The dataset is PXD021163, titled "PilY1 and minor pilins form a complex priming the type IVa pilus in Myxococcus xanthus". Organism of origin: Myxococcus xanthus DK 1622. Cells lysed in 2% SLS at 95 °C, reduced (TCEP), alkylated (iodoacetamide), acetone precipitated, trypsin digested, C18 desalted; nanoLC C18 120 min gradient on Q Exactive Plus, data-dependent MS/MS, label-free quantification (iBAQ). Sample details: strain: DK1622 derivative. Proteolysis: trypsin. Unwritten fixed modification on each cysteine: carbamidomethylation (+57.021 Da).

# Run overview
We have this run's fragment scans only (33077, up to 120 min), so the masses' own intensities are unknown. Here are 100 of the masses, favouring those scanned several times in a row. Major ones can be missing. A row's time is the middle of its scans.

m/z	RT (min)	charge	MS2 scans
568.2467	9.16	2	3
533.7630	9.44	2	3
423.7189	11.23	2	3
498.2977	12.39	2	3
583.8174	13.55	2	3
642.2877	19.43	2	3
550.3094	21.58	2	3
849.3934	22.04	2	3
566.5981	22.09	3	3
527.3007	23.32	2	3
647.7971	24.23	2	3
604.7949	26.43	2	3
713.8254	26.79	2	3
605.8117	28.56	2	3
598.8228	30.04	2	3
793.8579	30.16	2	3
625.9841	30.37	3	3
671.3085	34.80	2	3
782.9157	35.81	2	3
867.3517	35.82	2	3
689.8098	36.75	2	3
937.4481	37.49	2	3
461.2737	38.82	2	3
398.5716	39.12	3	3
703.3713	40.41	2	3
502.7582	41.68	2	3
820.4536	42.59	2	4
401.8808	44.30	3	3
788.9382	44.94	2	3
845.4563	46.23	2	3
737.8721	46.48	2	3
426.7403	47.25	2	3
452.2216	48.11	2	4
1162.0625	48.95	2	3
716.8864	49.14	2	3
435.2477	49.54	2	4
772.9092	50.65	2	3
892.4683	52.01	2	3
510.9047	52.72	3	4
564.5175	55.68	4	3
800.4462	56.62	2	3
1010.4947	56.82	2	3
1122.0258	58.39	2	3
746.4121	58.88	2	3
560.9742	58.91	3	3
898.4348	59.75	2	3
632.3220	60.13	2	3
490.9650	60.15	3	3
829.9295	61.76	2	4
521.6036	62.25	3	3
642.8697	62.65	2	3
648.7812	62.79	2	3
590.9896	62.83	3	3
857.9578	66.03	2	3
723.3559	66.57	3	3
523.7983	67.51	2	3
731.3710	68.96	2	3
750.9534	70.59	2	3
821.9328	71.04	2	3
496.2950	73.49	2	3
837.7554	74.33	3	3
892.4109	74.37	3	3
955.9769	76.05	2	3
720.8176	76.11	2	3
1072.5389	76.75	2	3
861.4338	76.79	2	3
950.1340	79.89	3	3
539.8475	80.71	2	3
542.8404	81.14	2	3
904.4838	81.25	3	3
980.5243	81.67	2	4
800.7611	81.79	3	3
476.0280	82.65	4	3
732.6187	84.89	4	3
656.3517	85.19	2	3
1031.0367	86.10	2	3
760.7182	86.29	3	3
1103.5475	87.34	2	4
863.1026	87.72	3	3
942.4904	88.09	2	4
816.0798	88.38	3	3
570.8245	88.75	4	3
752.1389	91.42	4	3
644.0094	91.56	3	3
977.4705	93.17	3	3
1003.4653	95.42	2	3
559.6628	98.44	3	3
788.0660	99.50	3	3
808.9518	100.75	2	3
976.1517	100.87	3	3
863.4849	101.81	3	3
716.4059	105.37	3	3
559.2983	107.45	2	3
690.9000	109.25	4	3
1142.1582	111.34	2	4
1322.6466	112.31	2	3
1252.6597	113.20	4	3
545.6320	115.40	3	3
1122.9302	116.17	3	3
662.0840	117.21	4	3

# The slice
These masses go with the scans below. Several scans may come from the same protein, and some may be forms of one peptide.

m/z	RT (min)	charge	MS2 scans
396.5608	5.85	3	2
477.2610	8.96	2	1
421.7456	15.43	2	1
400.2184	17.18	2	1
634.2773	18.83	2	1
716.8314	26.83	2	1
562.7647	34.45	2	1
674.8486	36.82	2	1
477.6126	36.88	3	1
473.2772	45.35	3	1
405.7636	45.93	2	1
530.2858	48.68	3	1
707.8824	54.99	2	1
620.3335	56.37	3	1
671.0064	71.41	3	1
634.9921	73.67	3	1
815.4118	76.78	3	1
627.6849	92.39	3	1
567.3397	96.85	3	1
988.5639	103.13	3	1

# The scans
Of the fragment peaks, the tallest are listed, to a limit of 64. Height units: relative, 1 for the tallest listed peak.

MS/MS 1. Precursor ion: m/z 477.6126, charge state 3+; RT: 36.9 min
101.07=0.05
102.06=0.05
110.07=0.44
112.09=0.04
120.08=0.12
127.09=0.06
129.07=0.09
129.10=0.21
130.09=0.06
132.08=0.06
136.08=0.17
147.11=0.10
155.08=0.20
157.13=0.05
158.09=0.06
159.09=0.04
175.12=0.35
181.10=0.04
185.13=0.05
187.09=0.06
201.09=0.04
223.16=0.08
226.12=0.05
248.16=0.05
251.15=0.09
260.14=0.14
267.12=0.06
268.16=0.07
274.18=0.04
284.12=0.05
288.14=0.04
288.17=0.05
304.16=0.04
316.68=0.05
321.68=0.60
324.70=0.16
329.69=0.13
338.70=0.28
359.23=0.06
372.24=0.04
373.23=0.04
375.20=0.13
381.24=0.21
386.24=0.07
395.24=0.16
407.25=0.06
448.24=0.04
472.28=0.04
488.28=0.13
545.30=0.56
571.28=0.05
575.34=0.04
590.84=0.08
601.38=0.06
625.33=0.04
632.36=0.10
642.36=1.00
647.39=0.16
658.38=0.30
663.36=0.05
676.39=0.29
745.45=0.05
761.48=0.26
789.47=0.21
Peptide: HLRPATLPGLAER (very high)
Peak assignments:
102.06  immonium E
110.07  immonium H
112.09  immonium R-NH3
127.09  int. PG-CO
155.08  int. PG
157.13  int. LA-CO
158.09  y1-NH3+
175.12  y1+
185.13  int. LA
201.09  int. AE
223.16  a2+
251.15  b2+
268.16  int. LPG
288.17  b5++
304.16  y2+
321.68  y6++
329.69  b6-H2O++
338.70  b6++
375.20  y3+
386.24  b7-H2O++
395.24  b7++
407.25  b3+
488.28  y4+
545.30  y5+
575.34  b5+
590.84  y11++
625.33  y6-NH3+
642.36  y6+
647.39  y12++
658.38  b6-H2O+
676.39  b6+
761.48  a7+
789.47  b7+

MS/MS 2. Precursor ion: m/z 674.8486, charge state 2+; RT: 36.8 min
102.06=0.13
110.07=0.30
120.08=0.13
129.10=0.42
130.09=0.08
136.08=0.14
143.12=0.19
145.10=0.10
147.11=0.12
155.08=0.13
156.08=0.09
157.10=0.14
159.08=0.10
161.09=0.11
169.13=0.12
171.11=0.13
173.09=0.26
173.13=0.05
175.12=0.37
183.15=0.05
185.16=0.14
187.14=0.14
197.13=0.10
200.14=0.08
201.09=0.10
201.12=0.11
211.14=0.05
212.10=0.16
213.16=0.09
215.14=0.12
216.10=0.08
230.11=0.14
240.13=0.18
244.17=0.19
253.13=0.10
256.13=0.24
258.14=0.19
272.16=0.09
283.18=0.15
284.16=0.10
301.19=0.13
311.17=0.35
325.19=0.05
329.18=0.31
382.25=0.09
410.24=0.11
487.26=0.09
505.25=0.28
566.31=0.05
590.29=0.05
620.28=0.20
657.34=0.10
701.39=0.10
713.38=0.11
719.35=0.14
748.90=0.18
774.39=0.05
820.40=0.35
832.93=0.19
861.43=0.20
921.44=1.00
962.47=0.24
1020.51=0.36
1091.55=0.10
Peptide: VGTAVTTVDAAGMR (very high)
Peak assignments:
129.10  a2+
143.12  int. AV-CO
145.10  int. TA-CO
155.08  int. TA-H2O
157.10  b2+
159.08  int. GT
171.11  int. AV
173.09  int. TA
173.13  int. VT-CO
175.12  y1+
201.12  int. VT
212.10  int. GTA-H2O
230.11  int. GTA
240.13  b3-H2O+
258.14  b3+
272.16  int. TAV
301.19  a4+
311.17  b4-H2O+
329.18  b4+
410.24  b5-H2O+
505.25  y5+
620.28  y6+
719.35  y7+
820.40  y8+
921.44  y9+
1020.51  y10+
1091.55  y11+

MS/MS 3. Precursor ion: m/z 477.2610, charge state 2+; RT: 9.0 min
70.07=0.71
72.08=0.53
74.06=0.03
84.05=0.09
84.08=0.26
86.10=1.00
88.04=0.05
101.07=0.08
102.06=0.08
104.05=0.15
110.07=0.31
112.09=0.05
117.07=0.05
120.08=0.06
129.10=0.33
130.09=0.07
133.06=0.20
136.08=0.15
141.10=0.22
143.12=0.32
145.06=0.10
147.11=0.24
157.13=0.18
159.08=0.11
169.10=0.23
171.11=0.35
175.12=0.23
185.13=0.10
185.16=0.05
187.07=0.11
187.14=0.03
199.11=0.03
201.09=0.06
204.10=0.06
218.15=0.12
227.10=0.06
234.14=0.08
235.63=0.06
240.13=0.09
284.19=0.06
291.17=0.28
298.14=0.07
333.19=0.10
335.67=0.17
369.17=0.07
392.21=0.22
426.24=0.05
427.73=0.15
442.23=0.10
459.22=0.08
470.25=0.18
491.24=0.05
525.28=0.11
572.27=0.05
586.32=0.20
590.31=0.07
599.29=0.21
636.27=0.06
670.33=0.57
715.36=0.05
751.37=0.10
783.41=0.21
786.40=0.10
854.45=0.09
Peptide: VAIAEHSAR (very high)
Peak assignments:
72.08  immonium V
84.05  immonium E-H2O
86.10  immonium L/I
102.06  immonium E
110.07  immonium H
112.09  immonium R-NH3
143.12  a2+
157.13  int. AI-CO
159.08  int. SA
171.11  b2+
175.12  y1+
185.13  int. AI
201.09  int. AE
235.63  y4++
284.19  b3+
333.19  y3+
335.67  y6++
392.21  y7++
427.73  y8++
470.25  y4+
599.29  y5+
670.33  y6+
783.41  y7+
854.45  y8+
Another precursor seems to contribute: APAEPAAEAK, charge 2, m/z 477.75; its peaks: y1+ 147.11, b2+ 169.10, y2+ 218.15, b3+ 240.13, b4+ 369.17, y6+ 586.32, y7+ 715.36, y8+ 786.40

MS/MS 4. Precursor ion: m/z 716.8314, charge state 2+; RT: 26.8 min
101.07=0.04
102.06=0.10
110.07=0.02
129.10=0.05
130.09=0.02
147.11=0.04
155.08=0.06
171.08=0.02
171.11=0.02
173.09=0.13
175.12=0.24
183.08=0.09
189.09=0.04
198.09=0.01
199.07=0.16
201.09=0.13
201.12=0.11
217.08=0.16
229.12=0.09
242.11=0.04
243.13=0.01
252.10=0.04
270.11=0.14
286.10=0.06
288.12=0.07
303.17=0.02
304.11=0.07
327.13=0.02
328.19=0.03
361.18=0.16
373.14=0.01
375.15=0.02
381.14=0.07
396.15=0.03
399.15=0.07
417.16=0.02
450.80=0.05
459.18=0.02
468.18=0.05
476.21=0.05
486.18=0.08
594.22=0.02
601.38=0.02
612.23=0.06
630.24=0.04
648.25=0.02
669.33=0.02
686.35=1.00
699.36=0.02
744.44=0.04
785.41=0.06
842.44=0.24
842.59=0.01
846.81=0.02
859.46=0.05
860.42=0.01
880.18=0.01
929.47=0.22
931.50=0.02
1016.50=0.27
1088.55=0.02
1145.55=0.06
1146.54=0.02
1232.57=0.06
Peptide: EASESSGVPLDADR (very high)
Peak assignments:
102.06  a1+
173.09  a2+
175.12  y1+
183.08  b2-H2O+
189.09  int. SE-CO
199.07  int. SE-H2O
201.09  b2+
201.12  int. LD-CO
217.08  int. SE
229.12  int. LD
270.11  b3-H2O+
286.10  int. SES-H2O
288.12  b3+
304.11  int. SES
361.18  y3+
399.15  b4-H2O+
417.16  b4+
459.18  y4-NH3+
476.21  y4+
486.18  b5-H2O+
630.24  b7-H2O+
648.25  b7+
669.33  y6-NH3+
686.35  y6+
785.41  y7+
842.44  y8+
929.47  y9+
1016.50  y10+
1232.57  y12+

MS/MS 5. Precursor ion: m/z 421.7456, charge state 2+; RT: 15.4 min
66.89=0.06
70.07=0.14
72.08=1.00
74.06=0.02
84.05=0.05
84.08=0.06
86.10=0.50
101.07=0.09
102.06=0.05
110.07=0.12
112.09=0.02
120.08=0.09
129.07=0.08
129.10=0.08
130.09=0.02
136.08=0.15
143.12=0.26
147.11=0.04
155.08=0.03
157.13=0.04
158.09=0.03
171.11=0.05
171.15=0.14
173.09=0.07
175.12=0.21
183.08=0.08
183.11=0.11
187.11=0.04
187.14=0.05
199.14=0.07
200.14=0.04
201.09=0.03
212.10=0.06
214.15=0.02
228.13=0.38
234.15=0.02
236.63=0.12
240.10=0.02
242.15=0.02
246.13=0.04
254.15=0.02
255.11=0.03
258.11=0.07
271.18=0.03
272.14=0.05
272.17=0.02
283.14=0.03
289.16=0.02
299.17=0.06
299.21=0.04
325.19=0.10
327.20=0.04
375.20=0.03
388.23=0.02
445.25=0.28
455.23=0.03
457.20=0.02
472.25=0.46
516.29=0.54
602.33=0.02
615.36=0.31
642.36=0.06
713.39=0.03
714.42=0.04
Peptide: GAVVAGVNR (very high)
Peak assignments:
72.08  immonium V
101.07  a2+
112.09  immonium R-NH3
129.07  b2+
143.12  int. AV-CO
158.09  y1-NH3+
171.11  int. AV
171.15  int. VV-CO
175.12  y1+
199.14  int. VV
200.14  a3+
228.13  b3+
272.14  y2-NH3+
289.16  y2+
299.21  a4+
327.20  b4+
388.23  y3+
445.25  y4+
516.29  y5+
615.36  y6+
714.42  y7+

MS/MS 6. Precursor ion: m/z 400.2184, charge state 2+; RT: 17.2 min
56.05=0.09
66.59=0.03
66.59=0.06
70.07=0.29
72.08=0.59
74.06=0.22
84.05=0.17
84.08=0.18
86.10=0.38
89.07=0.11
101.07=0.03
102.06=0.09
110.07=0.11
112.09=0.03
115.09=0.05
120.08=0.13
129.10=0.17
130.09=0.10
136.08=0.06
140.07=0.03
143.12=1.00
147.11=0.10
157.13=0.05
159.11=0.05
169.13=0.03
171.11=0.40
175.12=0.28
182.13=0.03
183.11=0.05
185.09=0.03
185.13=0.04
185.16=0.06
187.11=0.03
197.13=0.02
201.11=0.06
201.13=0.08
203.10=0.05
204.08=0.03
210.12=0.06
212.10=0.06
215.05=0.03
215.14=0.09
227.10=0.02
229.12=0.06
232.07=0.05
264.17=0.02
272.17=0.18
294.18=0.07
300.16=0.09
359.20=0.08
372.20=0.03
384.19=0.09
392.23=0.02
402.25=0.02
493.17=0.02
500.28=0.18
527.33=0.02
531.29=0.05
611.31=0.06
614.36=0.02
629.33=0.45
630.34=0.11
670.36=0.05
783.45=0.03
Peptide: AVEVPER (high)
Peak assignments:
70.07  immonium P
72.08  immonium V
84.05  immonium E-H2O
102.06  immonium E
112.09  immonium R-NH3
143.12  a2+
169.13  int. VP-CO
171.11  b2+
175.12  y1+
197.13  int. VP
227.10  int. PE
229.12  int. VE
300.16  b3+
384.19  y3-NH3+
500.28  y4+
611.31  y5-H2O+
629.33  y5+

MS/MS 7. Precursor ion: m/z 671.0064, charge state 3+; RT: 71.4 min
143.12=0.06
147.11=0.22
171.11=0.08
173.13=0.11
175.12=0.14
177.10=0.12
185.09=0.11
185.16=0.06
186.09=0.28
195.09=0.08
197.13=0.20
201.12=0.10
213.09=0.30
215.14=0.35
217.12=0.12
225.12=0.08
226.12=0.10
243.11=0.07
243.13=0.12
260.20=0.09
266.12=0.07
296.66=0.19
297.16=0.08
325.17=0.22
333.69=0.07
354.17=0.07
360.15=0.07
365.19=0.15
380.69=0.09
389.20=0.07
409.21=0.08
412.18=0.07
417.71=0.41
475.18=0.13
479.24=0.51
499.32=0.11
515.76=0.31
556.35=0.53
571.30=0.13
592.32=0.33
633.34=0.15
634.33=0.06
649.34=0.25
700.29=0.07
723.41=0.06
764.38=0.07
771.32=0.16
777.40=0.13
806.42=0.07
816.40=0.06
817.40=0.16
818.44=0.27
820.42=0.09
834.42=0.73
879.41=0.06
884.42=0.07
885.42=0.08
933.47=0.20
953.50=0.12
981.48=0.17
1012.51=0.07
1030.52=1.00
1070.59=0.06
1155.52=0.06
Peptide: HGAVNLGQGFPDFDGPAAIK (very high)
Peak assignments:
143.12  int. AV-CO
147.11  y1+
171.11  int. AV
185.09  int. PD-CO
186.09  int. GQ
195.09  b2+
213.09  int. PD
226.12  int. GPA
243.11  int. GQG
260.20  y2+
266.12  b3+
296.66  b6++
325.17  b7++
360.15  int. FPD
365.19  b4+
380.69  b8-NH3++
389.20  b8++
417.71  b9++
475.18  int. PDFD
479.24  b5+
499.32  y5+
515.76  y10++
556.35  y6+
592.32  b6+
649.34  b7+
777.40  b8+
816.40  b9-H2O+
817.40  b9-NH3+
818.44  y8+
834.42  b9+
933.47  y9+
953.50  a10+
981.48  b10+
1012.51  y10-H2O+
1030.52  y10+

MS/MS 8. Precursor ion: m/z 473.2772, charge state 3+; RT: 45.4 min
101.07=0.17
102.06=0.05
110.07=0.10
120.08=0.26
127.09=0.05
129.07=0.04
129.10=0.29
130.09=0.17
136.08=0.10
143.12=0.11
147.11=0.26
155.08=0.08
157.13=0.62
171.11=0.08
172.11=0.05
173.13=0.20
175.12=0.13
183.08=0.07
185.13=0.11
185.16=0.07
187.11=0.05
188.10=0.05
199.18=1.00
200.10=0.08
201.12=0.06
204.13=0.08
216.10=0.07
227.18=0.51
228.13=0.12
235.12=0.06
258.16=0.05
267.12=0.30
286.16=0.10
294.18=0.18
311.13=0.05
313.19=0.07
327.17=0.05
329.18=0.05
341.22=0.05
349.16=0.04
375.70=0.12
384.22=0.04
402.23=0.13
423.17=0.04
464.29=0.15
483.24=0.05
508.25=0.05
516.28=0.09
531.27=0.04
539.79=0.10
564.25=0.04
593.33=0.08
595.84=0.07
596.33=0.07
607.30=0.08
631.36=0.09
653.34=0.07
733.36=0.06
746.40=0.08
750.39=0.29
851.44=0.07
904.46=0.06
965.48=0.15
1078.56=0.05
Peptide: LLILNTPHNPTGK (very high)
Peak assignments:
110.07  immonium H
129.10  y1-H2O+
130.09  y1-NH3+
147.11  y1+
187.11  y2-NH3+
188.10  int. NT-CO
199.18  a2+
204.13  y2+
216.10  int. NT
227.18  b2+
228.13  int. LN
235.12  int. PH
327.17  y6++
329.18  int. LNT
341.22  int. ILN
349.16  int. PHN
375.70  y7++
384.22  y4-H2O+
402.23  y4+
483.24  y9++
516.28  y5+
531.27  y10-NH3++
539.79  y10++
596.33  y11++
653.34  y6+
733.36  y7-NH3+
750.39  y7+
851.44  y8+
965.48  y9+
1078.56  y10+

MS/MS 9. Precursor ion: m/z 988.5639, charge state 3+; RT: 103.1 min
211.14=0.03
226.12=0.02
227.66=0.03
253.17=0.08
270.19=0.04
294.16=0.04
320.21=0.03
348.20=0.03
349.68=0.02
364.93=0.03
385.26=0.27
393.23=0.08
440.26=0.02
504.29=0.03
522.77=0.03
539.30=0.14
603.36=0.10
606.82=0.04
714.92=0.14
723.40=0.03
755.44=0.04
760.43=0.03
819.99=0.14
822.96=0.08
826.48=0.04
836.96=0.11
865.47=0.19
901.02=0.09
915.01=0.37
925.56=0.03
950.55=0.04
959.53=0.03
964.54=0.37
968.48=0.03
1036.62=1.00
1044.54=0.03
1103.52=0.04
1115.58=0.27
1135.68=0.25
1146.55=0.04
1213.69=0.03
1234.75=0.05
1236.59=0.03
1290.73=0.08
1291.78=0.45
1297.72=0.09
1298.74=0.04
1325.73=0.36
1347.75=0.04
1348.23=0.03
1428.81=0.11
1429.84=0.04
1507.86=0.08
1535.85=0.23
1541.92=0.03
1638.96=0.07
Peptide: LRPGDALYSAAPLPLHGVVPLAGVVDLPR (very high)
Peak assignments:
211.14  int. PL
253.17  b2-NH3+
270.19  b2+
294.16  int. HGV
348.20  int. PLH
385.26  y3+
393.23  int. HGVV
504.29  int. PLHGV
522.77  b10++
539.30  b5+
603.36  int. PLHGVV
606.82  b12++
714.92  y14++
723.40  b7+
755.44  y7+
819.99  y16++
826.48  y8+
836.96  b16++
865.47  b17++
915.01  b18++
964.54  b19++
1036.62  y10+
1044.54  b10+
1115.58  b11+
1135.68  y11+
1234.75  y12+
1290.73  y26-NH3++
1291.78  y13+
1297.72  a13+
1325.73  b13+
1347.75  y27++
1428.81  y14+
1507.86  a15+
1535.85  b15+
1541.92  y15+
1638.96  y16+

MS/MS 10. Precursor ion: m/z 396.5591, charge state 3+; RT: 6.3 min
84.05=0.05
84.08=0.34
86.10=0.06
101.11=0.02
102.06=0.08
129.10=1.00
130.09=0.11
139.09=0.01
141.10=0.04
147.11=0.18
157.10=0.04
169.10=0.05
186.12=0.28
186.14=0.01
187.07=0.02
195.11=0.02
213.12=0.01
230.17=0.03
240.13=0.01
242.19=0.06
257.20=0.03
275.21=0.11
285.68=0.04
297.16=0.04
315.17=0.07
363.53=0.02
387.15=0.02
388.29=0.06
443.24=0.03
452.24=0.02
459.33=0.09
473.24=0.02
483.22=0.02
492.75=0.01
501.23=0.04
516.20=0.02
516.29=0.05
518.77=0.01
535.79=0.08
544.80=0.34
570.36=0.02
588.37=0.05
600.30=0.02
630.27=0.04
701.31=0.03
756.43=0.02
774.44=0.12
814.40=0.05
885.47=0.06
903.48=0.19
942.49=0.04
Peptide: VGKEGEEALKK (very high)
Peak assignments:
84.05  immonium E-H2O
84.08  immonium K-NH3
86.10  immonium L/I
101.11  immonium K
102.06  immonium E
129.10  a2+
130.09  y1-NH3+
139.09  b2-H2O+
147.11  y1+
157.10  b2+
186.12  int. GK
187.07  int. EG
230.17  y4++
242.19  int. LK
257.20  a3+
275.21  y2+
285.68  y5-H2O++
297.16  int. GKE-H2O
315.17  int. GKE
363.53  y10+++
387.15  int. GEEA
388.29  y3+
443.24  y8-H2O++
452.24  y8++
459.33  y4+
516.29  y9++
535.79  y10-H2O++
544.80  y10++
570.36  y5-H2O+
588.37  y5+
600.30  b6+
756.43  y7-H2O+
774.44  y7+
885.47  y8-H2O+
903.48  y8+

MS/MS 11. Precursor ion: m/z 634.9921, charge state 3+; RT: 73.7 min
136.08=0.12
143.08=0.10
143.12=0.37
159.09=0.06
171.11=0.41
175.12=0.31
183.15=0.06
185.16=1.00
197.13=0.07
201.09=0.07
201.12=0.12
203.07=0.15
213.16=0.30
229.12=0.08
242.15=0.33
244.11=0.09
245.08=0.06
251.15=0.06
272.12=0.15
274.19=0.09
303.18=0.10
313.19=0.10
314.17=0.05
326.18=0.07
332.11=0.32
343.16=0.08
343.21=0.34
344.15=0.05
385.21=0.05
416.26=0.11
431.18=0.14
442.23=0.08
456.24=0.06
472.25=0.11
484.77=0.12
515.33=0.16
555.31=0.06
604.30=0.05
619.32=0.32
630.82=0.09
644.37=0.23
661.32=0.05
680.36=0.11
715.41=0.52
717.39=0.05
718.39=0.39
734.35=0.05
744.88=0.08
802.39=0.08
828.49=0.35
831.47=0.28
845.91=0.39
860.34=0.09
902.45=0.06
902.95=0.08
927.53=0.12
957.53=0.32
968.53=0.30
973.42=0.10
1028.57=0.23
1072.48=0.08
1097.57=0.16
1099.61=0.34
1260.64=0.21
Peptide: VLSDEVYEHLVFEPAR (low); else VLSDEVYEHIVFEPAR (low)
These differ only by I and L, which have the same mass.
Peak assignments for the leading candidate:
136.08  immonium Y
175.12  y1+
185.16  a2+
201.12  int. LS
203.07  int. SD
213.16  b2+
229.12  int. EV
245.08  int. DE
251.15  int. HL
326.18  y3-NH3+
332.11  int. SDE
343.21  y3+
344.15  int. DEV
431.18  int. SDEV
472.25  y4+
484.77  y8++
619.32  y5+
630.82  y10++
680.36  y11++
718.39  y6+
744.88  y12++
802.39  y13++
831.47  y7+
845.91  y14++
902.45  y15++
902.95  y15++ M+1
968.53  y8+
1072.48  b9+
1097.57  y9+
1260.64  y10+

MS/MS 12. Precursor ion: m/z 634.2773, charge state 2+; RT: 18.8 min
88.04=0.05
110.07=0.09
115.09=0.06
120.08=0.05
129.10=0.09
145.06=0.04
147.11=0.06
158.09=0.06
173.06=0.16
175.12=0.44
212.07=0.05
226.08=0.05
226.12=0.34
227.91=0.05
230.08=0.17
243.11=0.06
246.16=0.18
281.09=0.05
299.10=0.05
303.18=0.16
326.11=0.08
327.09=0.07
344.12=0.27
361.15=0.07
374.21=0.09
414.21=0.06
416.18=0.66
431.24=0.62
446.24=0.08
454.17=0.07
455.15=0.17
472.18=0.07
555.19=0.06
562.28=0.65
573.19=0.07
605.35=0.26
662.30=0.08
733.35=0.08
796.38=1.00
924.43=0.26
Peptide: DGGNQYAMGAGAR (very high)
Peak assignments:
88.04  a1+
145.06  a2+
158.09  y1-NH3+
173.06  b2+
175.12  y1+
212.07  b3-H2O+
230.08  b3+
243.11  int. NQ
246.16  y2+
303.18  y3+
326.11  b4-H2O+
327.09  b4-NH3+
344.12  b4+
374.21  y4+
414.21  y5-NH3+
431.24  y5+
454.17  b5-H2O+
455.15  b5-NH3+
472.18  b5+
562.28  y6+
796.38  y8+
924.43  y9+

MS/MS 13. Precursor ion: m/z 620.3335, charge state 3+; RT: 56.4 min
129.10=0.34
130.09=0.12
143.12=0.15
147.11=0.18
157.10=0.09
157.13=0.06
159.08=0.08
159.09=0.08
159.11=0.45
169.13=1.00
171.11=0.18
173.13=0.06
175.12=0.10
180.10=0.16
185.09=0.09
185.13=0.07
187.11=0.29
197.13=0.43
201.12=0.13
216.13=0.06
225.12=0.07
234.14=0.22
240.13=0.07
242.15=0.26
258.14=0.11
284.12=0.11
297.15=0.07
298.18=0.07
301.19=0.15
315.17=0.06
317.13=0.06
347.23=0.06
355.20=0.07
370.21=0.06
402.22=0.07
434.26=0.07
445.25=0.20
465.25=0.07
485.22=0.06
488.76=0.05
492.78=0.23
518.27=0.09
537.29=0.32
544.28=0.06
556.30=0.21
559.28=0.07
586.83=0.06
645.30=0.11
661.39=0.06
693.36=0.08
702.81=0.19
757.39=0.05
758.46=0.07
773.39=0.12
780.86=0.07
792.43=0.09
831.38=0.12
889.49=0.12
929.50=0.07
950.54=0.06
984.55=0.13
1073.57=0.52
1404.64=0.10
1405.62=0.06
Peptide: SVAGMGIAVPSPVHPSAPGK (very high)
Peak assignments:
129.10  y1-H2O+
130.09  y1-NH3+
147.11  y1+
159.11  a2+
187.11  b2+
240.13  b3-H2O+
242.15  int. GIA
258.14  b3+
297.15  b4-H2O+
301.19  y3+
315.17  b4+
317.13  int. AGMG
355.20  y4-NH3+
445.25  y9++
485.22  b6-H2O+
488.76  y10++
518.27  int. PSPVH
537.29  y11++
556.30  y6+
586.83  y12++
693.36  y7+
792.43  y8+
889.49  y9+
1073.57  y11+

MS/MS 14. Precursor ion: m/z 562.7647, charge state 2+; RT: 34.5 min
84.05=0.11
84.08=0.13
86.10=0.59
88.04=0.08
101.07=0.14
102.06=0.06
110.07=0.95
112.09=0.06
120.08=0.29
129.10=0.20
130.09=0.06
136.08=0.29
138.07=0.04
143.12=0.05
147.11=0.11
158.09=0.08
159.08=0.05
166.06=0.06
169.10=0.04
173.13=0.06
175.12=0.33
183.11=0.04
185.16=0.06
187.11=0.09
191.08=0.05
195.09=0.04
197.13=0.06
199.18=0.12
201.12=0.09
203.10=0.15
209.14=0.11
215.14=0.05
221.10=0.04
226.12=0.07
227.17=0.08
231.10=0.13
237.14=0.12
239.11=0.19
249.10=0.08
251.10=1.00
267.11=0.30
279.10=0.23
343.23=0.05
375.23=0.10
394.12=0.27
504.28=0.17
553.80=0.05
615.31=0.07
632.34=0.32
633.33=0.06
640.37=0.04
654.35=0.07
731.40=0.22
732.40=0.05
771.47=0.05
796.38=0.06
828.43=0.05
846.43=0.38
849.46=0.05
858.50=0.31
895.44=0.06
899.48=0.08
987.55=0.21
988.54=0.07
Peptide: DYDVQESLR (very high)
Peak assignments:
84.05  immonium E-H2O
86.10  immonium L/I
88.04  a1+
101.07  immonium Q
102.06  immonium E
112.09  immonium R-NH3
136.08  immonium Y
158.09  y1-NH3+
173.13  int. SL-CO
175.12  y1+
183.11  int. SL-H2O
201.12  int. SL
251.10  a2+
279.10  b2+
375.23  y3+
394.12  b3+
504.28  y4+
615.31  y5-NH3+
632.34  y5+
731.40  y6+
846.43  y7+

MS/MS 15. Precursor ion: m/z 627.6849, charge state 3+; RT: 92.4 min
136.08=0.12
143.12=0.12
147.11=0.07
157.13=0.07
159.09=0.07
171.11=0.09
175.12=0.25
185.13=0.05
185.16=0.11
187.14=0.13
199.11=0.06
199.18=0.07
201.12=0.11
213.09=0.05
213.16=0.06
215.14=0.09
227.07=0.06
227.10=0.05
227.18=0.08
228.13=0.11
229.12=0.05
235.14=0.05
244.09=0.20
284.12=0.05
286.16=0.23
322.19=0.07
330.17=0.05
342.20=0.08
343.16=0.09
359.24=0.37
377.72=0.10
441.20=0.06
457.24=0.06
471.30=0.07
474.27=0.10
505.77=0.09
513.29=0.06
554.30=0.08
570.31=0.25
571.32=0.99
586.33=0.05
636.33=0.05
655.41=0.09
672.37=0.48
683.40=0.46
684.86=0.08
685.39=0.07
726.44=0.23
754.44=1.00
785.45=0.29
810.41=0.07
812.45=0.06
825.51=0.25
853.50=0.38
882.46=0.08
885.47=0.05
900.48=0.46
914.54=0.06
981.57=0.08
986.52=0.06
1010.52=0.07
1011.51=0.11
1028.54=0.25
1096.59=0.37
Peptide: RGWLGLAVQDLTPDLAR (very high)
Peak assignments:
143.12  int. LG-CO
157.13  int. LA-CO
159.09  immonium W
171.11  int. LG
175.12  y1+
185.13  int. LA
187.14  int. LT-CO
199.11  int. TP
201.12  int. DL-CO
213.09  int. PD
215.14  int. LT
228.13  int. VQ
229.12  int. DL
244.09  int. QD
286.16  y5++
330.17  int. DLT
342.20  b6++
343.16  int. VQD
359.24  y3+
377.72  b7++
457.24  y4-NH3+
474.27  y4+
505.77  y9-H2O++
513.29  b4+
554.30  y5-NH3+
570.31  b5+
571.32  y5+
672.37  y6+
683.40  b6+
726.44  a7+
754.44  b7+
785.45  y7+
825.51  a8+
853.50  b8+
882.46  y8-H2O+
900.48  y8+
981.57  b9+
1010.52  y9-H2O+
1011.51  y9-NH3+
1028.54  y9+
1096.59  b10+

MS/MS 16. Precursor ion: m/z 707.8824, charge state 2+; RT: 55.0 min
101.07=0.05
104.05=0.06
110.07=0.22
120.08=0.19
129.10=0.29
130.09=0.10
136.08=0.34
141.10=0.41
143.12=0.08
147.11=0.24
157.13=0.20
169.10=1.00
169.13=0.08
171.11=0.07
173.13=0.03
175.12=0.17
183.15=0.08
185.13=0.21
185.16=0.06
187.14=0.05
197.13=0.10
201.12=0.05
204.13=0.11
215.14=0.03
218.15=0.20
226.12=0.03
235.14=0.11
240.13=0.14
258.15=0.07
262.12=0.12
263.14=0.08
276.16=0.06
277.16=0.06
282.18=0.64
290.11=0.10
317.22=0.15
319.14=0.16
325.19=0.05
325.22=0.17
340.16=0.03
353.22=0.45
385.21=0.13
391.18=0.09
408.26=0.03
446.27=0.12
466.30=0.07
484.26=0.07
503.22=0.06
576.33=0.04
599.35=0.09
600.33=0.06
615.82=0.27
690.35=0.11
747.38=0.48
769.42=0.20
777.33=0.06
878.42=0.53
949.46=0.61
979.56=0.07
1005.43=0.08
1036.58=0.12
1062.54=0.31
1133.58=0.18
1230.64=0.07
Peptide: IAPALAMGNCVVAK (high)
Peak assignments:
104.05  immonium M
129.10  y1-H2O+
130.09  y1-NH3+
141.10  int. AP-CO
143.12  int. VA-CO
147.11  y1+
157.13  a2+
169.10  int. AP
171.11  int. VA
185.13  b2+
201.12  y2-NH3+
218.15  y2+
240.13  int. APA
282.18  b3+
317.22  y3+
325.22  a4+
353.22  b4+
466.30  b5+
484.26  int. PALAM
615.82  y12++
690.35  y6+
747.38  y7+
878.42  y8+
949.46  y9+
1062.54  y10+
1133.58  y11+
1230.64  y12+

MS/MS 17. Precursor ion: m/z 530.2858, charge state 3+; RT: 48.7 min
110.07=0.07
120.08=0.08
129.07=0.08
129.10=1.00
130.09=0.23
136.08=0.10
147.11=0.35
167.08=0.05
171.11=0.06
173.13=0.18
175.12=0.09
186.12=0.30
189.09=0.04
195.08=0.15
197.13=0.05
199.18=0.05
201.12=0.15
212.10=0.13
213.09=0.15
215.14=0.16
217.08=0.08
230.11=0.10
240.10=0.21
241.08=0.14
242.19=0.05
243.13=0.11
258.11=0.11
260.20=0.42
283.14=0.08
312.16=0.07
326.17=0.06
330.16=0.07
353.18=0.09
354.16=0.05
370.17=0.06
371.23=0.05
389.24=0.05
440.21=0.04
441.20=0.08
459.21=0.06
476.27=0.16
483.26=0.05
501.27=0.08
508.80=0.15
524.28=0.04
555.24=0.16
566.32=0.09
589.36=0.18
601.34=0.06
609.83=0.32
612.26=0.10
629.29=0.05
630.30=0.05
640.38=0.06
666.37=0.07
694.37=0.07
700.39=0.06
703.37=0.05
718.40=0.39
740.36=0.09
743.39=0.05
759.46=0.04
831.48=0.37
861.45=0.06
Peptide: QEISDGKIELSELK (very high)
Peak assignments:
129.10  y1-H2O+
130.09  y1-NH3+
147.11  y1+
173.13  int. IS-CO
186.12  int. GK
189.09  int. SE-CO
201.12  int. IS
215.14  int. EI-CO
217.08  int. SE
230.11  a2+
240.10  b2-H2O+
241.08  b2-NH3+
242.19  y2-H2O+
243.13  int. EI
258.11  b2+
260.20  y2+
312.16  int. EIS-H2O
330.16  int. EIS
353.18  b3-H2O+
354.16  b3-NH3+
371.23  y3-H2O+
389.24  y3+
440.21  b4-H2O+
441.20  b4-NH3+
459.21  int. ELSE
476.27  y4+
508.80  y9++
524.28  parent-H2O+++
555.24  b5-H2O+
566.32  y10++
589.36  y5+
609.83  y11++
612.26  b6-H2O+
666.37  y12++
700.39  y6-H2O+
718.40  y6+
740.36  b7-H2O+
831.48  y7+

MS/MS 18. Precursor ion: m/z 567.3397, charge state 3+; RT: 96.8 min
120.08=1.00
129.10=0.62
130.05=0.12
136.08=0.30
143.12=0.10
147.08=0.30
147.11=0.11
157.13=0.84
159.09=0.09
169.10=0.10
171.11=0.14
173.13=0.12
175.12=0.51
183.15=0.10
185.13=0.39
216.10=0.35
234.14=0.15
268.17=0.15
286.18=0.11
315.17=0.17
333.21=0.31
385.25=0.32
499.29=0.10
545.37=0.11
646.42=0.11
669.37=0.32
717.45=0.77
Peptide: AITNVIGNTVATLVVSK (high)
Peak assignments:
129.10  y1-H2O+
143.12  int. IG-CO
147.11  y1+
157.13  a2+
171.11  int. IG
185.13  b2+
216.10  int. TN
234.14  y2+
268.17  b3-H2O+
286.18  b3+
315.17  int. TNV
333.21  y3+
385.25  int. VATL
499.29  b5+
545.37  y5+
646.42  y6+
717.45  y7+

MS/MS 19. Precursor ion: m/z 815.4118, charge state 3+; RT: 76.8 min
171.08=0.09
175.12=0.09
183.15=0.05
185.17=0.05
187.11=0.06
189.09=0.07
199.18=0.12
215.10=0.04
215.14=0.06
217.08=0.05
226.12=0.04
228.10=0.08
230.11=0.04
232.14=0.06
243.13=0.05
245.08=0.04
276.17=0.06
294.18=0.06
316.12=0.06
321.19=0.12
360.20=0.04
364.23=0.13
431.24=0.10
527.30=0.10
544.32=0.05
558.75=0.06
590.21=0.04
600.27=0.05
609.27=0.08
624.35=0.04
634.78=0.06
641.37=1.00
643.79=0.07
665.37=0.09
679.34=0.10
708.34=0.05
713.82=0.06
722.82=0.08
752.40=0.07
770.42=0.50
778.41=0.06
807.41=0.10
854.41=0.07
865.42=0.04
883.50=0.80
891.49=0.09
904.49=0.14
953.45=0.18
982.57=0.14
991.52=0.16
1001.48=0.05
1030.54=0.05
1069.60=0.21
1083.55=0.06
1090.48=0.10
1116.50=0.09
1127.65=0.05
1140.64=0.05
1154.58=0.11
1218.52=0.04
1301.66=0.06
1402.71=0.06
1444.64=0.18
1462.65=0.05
Peptide: LIHYPDDFDTSASVIEPLAQGR (very high)
Peak assignments:
171.08  int. TS-H2O
175.12  y1+
187.11  int. SV
189.09  int. TS
199.18  a2+
215.14  int. IE-CO
217.08  int. DT
232.14  y2+
243.13  int. IE
321.19  y6++
360.20  y3+
364.23  b3+
431.24  y4+
527.30  b4+
544.32  y5+
558.75  b9++
590.21  int. PDDFD
600.27  b10-H2O++
609.27  b10++
624.35  b5+
641.37  y6+
643.79  b11-H2O++
722.82  b13-H2O++
752.40  y7-H2O+
770.42  y7+
854.41  b7+
883.50  y8+
982.57  y9+
1001.48  b8+
1069.60  y10+
1116.50  b9+
1140.64  y11+
1444.64  b13-H2O+
1462.65  b13+
Another precursor seems to contribute: QTTFYSPDVISFAR, charge 2, m/z 816.41; its peaks: b2+ 230.11, y8+ 904.49, y9+ 991.52, y10+ 1154.58, y11+ 1301.66, y12+ 1402.71

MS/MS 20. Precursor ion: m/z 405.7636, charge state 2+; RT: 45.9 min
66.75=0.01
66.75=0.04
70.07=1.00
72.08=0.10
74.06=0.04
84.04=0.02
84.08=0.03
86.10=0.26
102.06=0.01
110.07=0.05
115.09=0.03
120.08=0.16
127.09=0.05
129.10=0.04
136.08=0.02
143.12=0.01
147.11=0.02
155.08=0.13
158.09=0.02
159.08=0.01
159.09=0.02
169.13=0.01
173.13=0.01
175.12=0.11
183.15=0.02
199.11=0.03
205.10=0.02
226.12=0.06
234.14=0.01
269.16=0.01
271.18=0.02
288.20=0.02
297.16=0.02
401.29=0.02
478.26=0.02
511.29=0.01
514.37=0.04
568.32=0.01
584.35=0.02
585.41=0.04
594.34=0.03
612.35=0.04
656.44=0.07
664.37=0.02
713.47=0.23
Peptide: PGAALLLR (very high)
Peak assignments:
70.07  immonium P
86.10  immonium L/I
127.09  a2+
155.08  b2+
158.09  y1-NH3+
175.12  y1+
226.12  b3+
269.16  a4+
271.18  y2-NH3+
288.20  y2+
297.16  b4+
401.29  y3+
514.37  y4+
585.41  y5+
656.44  y6+
713.47  y7+

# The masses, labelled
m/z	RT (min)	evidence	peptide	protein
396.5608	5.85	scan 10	VGKEGEEALKK	Chemotaxis protein MotB (Q1DE07)
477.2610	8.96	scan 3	VAIAEHSAR	Aminotransferase, classes I and II (Q1D5Z0)
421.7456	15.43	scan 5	GAVVAGVNR	Protease DO family protein (Q1DDS8)
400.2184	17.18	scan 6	AVEVPER	Protease DO family protein (Q1DDS8)
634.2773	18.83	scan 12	DGGNQYAMGAGAR	Aminotransferase, classes I and II (Q1D5Z0)
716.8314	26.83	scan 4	EASESSGVPLDADR	Metallo-beta-lactamase family protein (Q1D1G4)
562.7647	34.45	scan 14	DYDVQESLR	Transcriptional regulator, ROK family (Q1CY52)
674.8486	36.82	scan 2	VGTAVTTVDAAGMR	Transcriptional regulator, ROK family (Q1CY52)
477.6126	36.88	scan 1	HLRPATLPGLAER	Aminotransferase, classes I and II (Q1D5Z0)
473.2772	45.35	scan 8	LLILNTPHNPTGK	Aminotransferase, classes I and II (Q1D5Z0)
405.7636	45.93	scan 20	PGAALLLR	Protease DO family protein (Q1DDS8)
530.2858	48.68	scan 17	QEISDGKIELSELK	Chemotaxis protein MotB (Q1DE07)
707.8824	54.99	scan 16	IAPALAMGNCVVAK	2-aminomuconic semialdehyde dehydrogenase (Q1DDU1)
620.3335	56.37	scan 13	SVAGMGIAVPSPVHPSAPGK	Transcriptional regulator, ROK family (Q1CY52)
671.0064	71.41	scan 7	HGAVNLGQGFPDFDGPAAIK	Aminotransferase, classes I and II (Q1D5Z0)
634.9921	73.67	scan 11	VLSDEVYEHLVFEPAR (I or L uncertain)	Aminotransferase, classes I and II (Q1D5Z0)
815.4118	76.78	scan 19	LIHYPDDFDTSASVIEPLAQGR	Metallo-beta-lactamase family protein (Q1D1G4)
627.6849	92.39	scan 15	RGWLGLAVQDLTPDLAR	Protease DO family protein (Q1DDS8)
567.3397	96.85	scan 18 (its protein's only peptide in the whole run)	AITNVIGNTVATLVVSK	Sodium:dicarboxylate symporter family protein (Q1D844) (rests on one peptide)
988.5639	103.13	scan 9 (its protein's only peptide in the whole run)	LRPGDALYSAAPLPLHGVVPLAGVVDLPR	BD-FAE-like domain-containing protein (Q1DDU9) (rests on one peptide)

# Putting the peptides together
- Scans 1, 3, 7, 8, 11 and 12: 6 peptides of Aminotransferase, classes I and II (MXAN_3751, Q1D5Z0). These scans cover residues 28-47, 56-68, 72-80, 169-181 and 202-230 of its 396 residues.
- Scans 2, 13 and 14: 3 peptides of Transcriptional regulator, ROK family (MXAN_6549, Q1CY52). These scans cover residues 3-16, 147-166 and 177-185 of its 408 residues.
- Scans 4 and 19: 2 peptides of Metallo-beta-lactamase family protein (MXAN_5359, Q1D1G4). These scans cover residues 46-59 and 223-244 of its 248 residues.
- Scans 5, 6, 15 and 20: 4 peptides of Protease DO family protein (MXAN_0934, Q1DDS8). These scans cover residues 300-316, 325-333, 474-481 and 494-500 of its 500 residues.
- Scans 10 and 17: 2 peptides of Chemotaxis protein MotB (MXAN_0855, Q1DE07). These scans cover residues 134-147 and 167-177 of its 267 residues.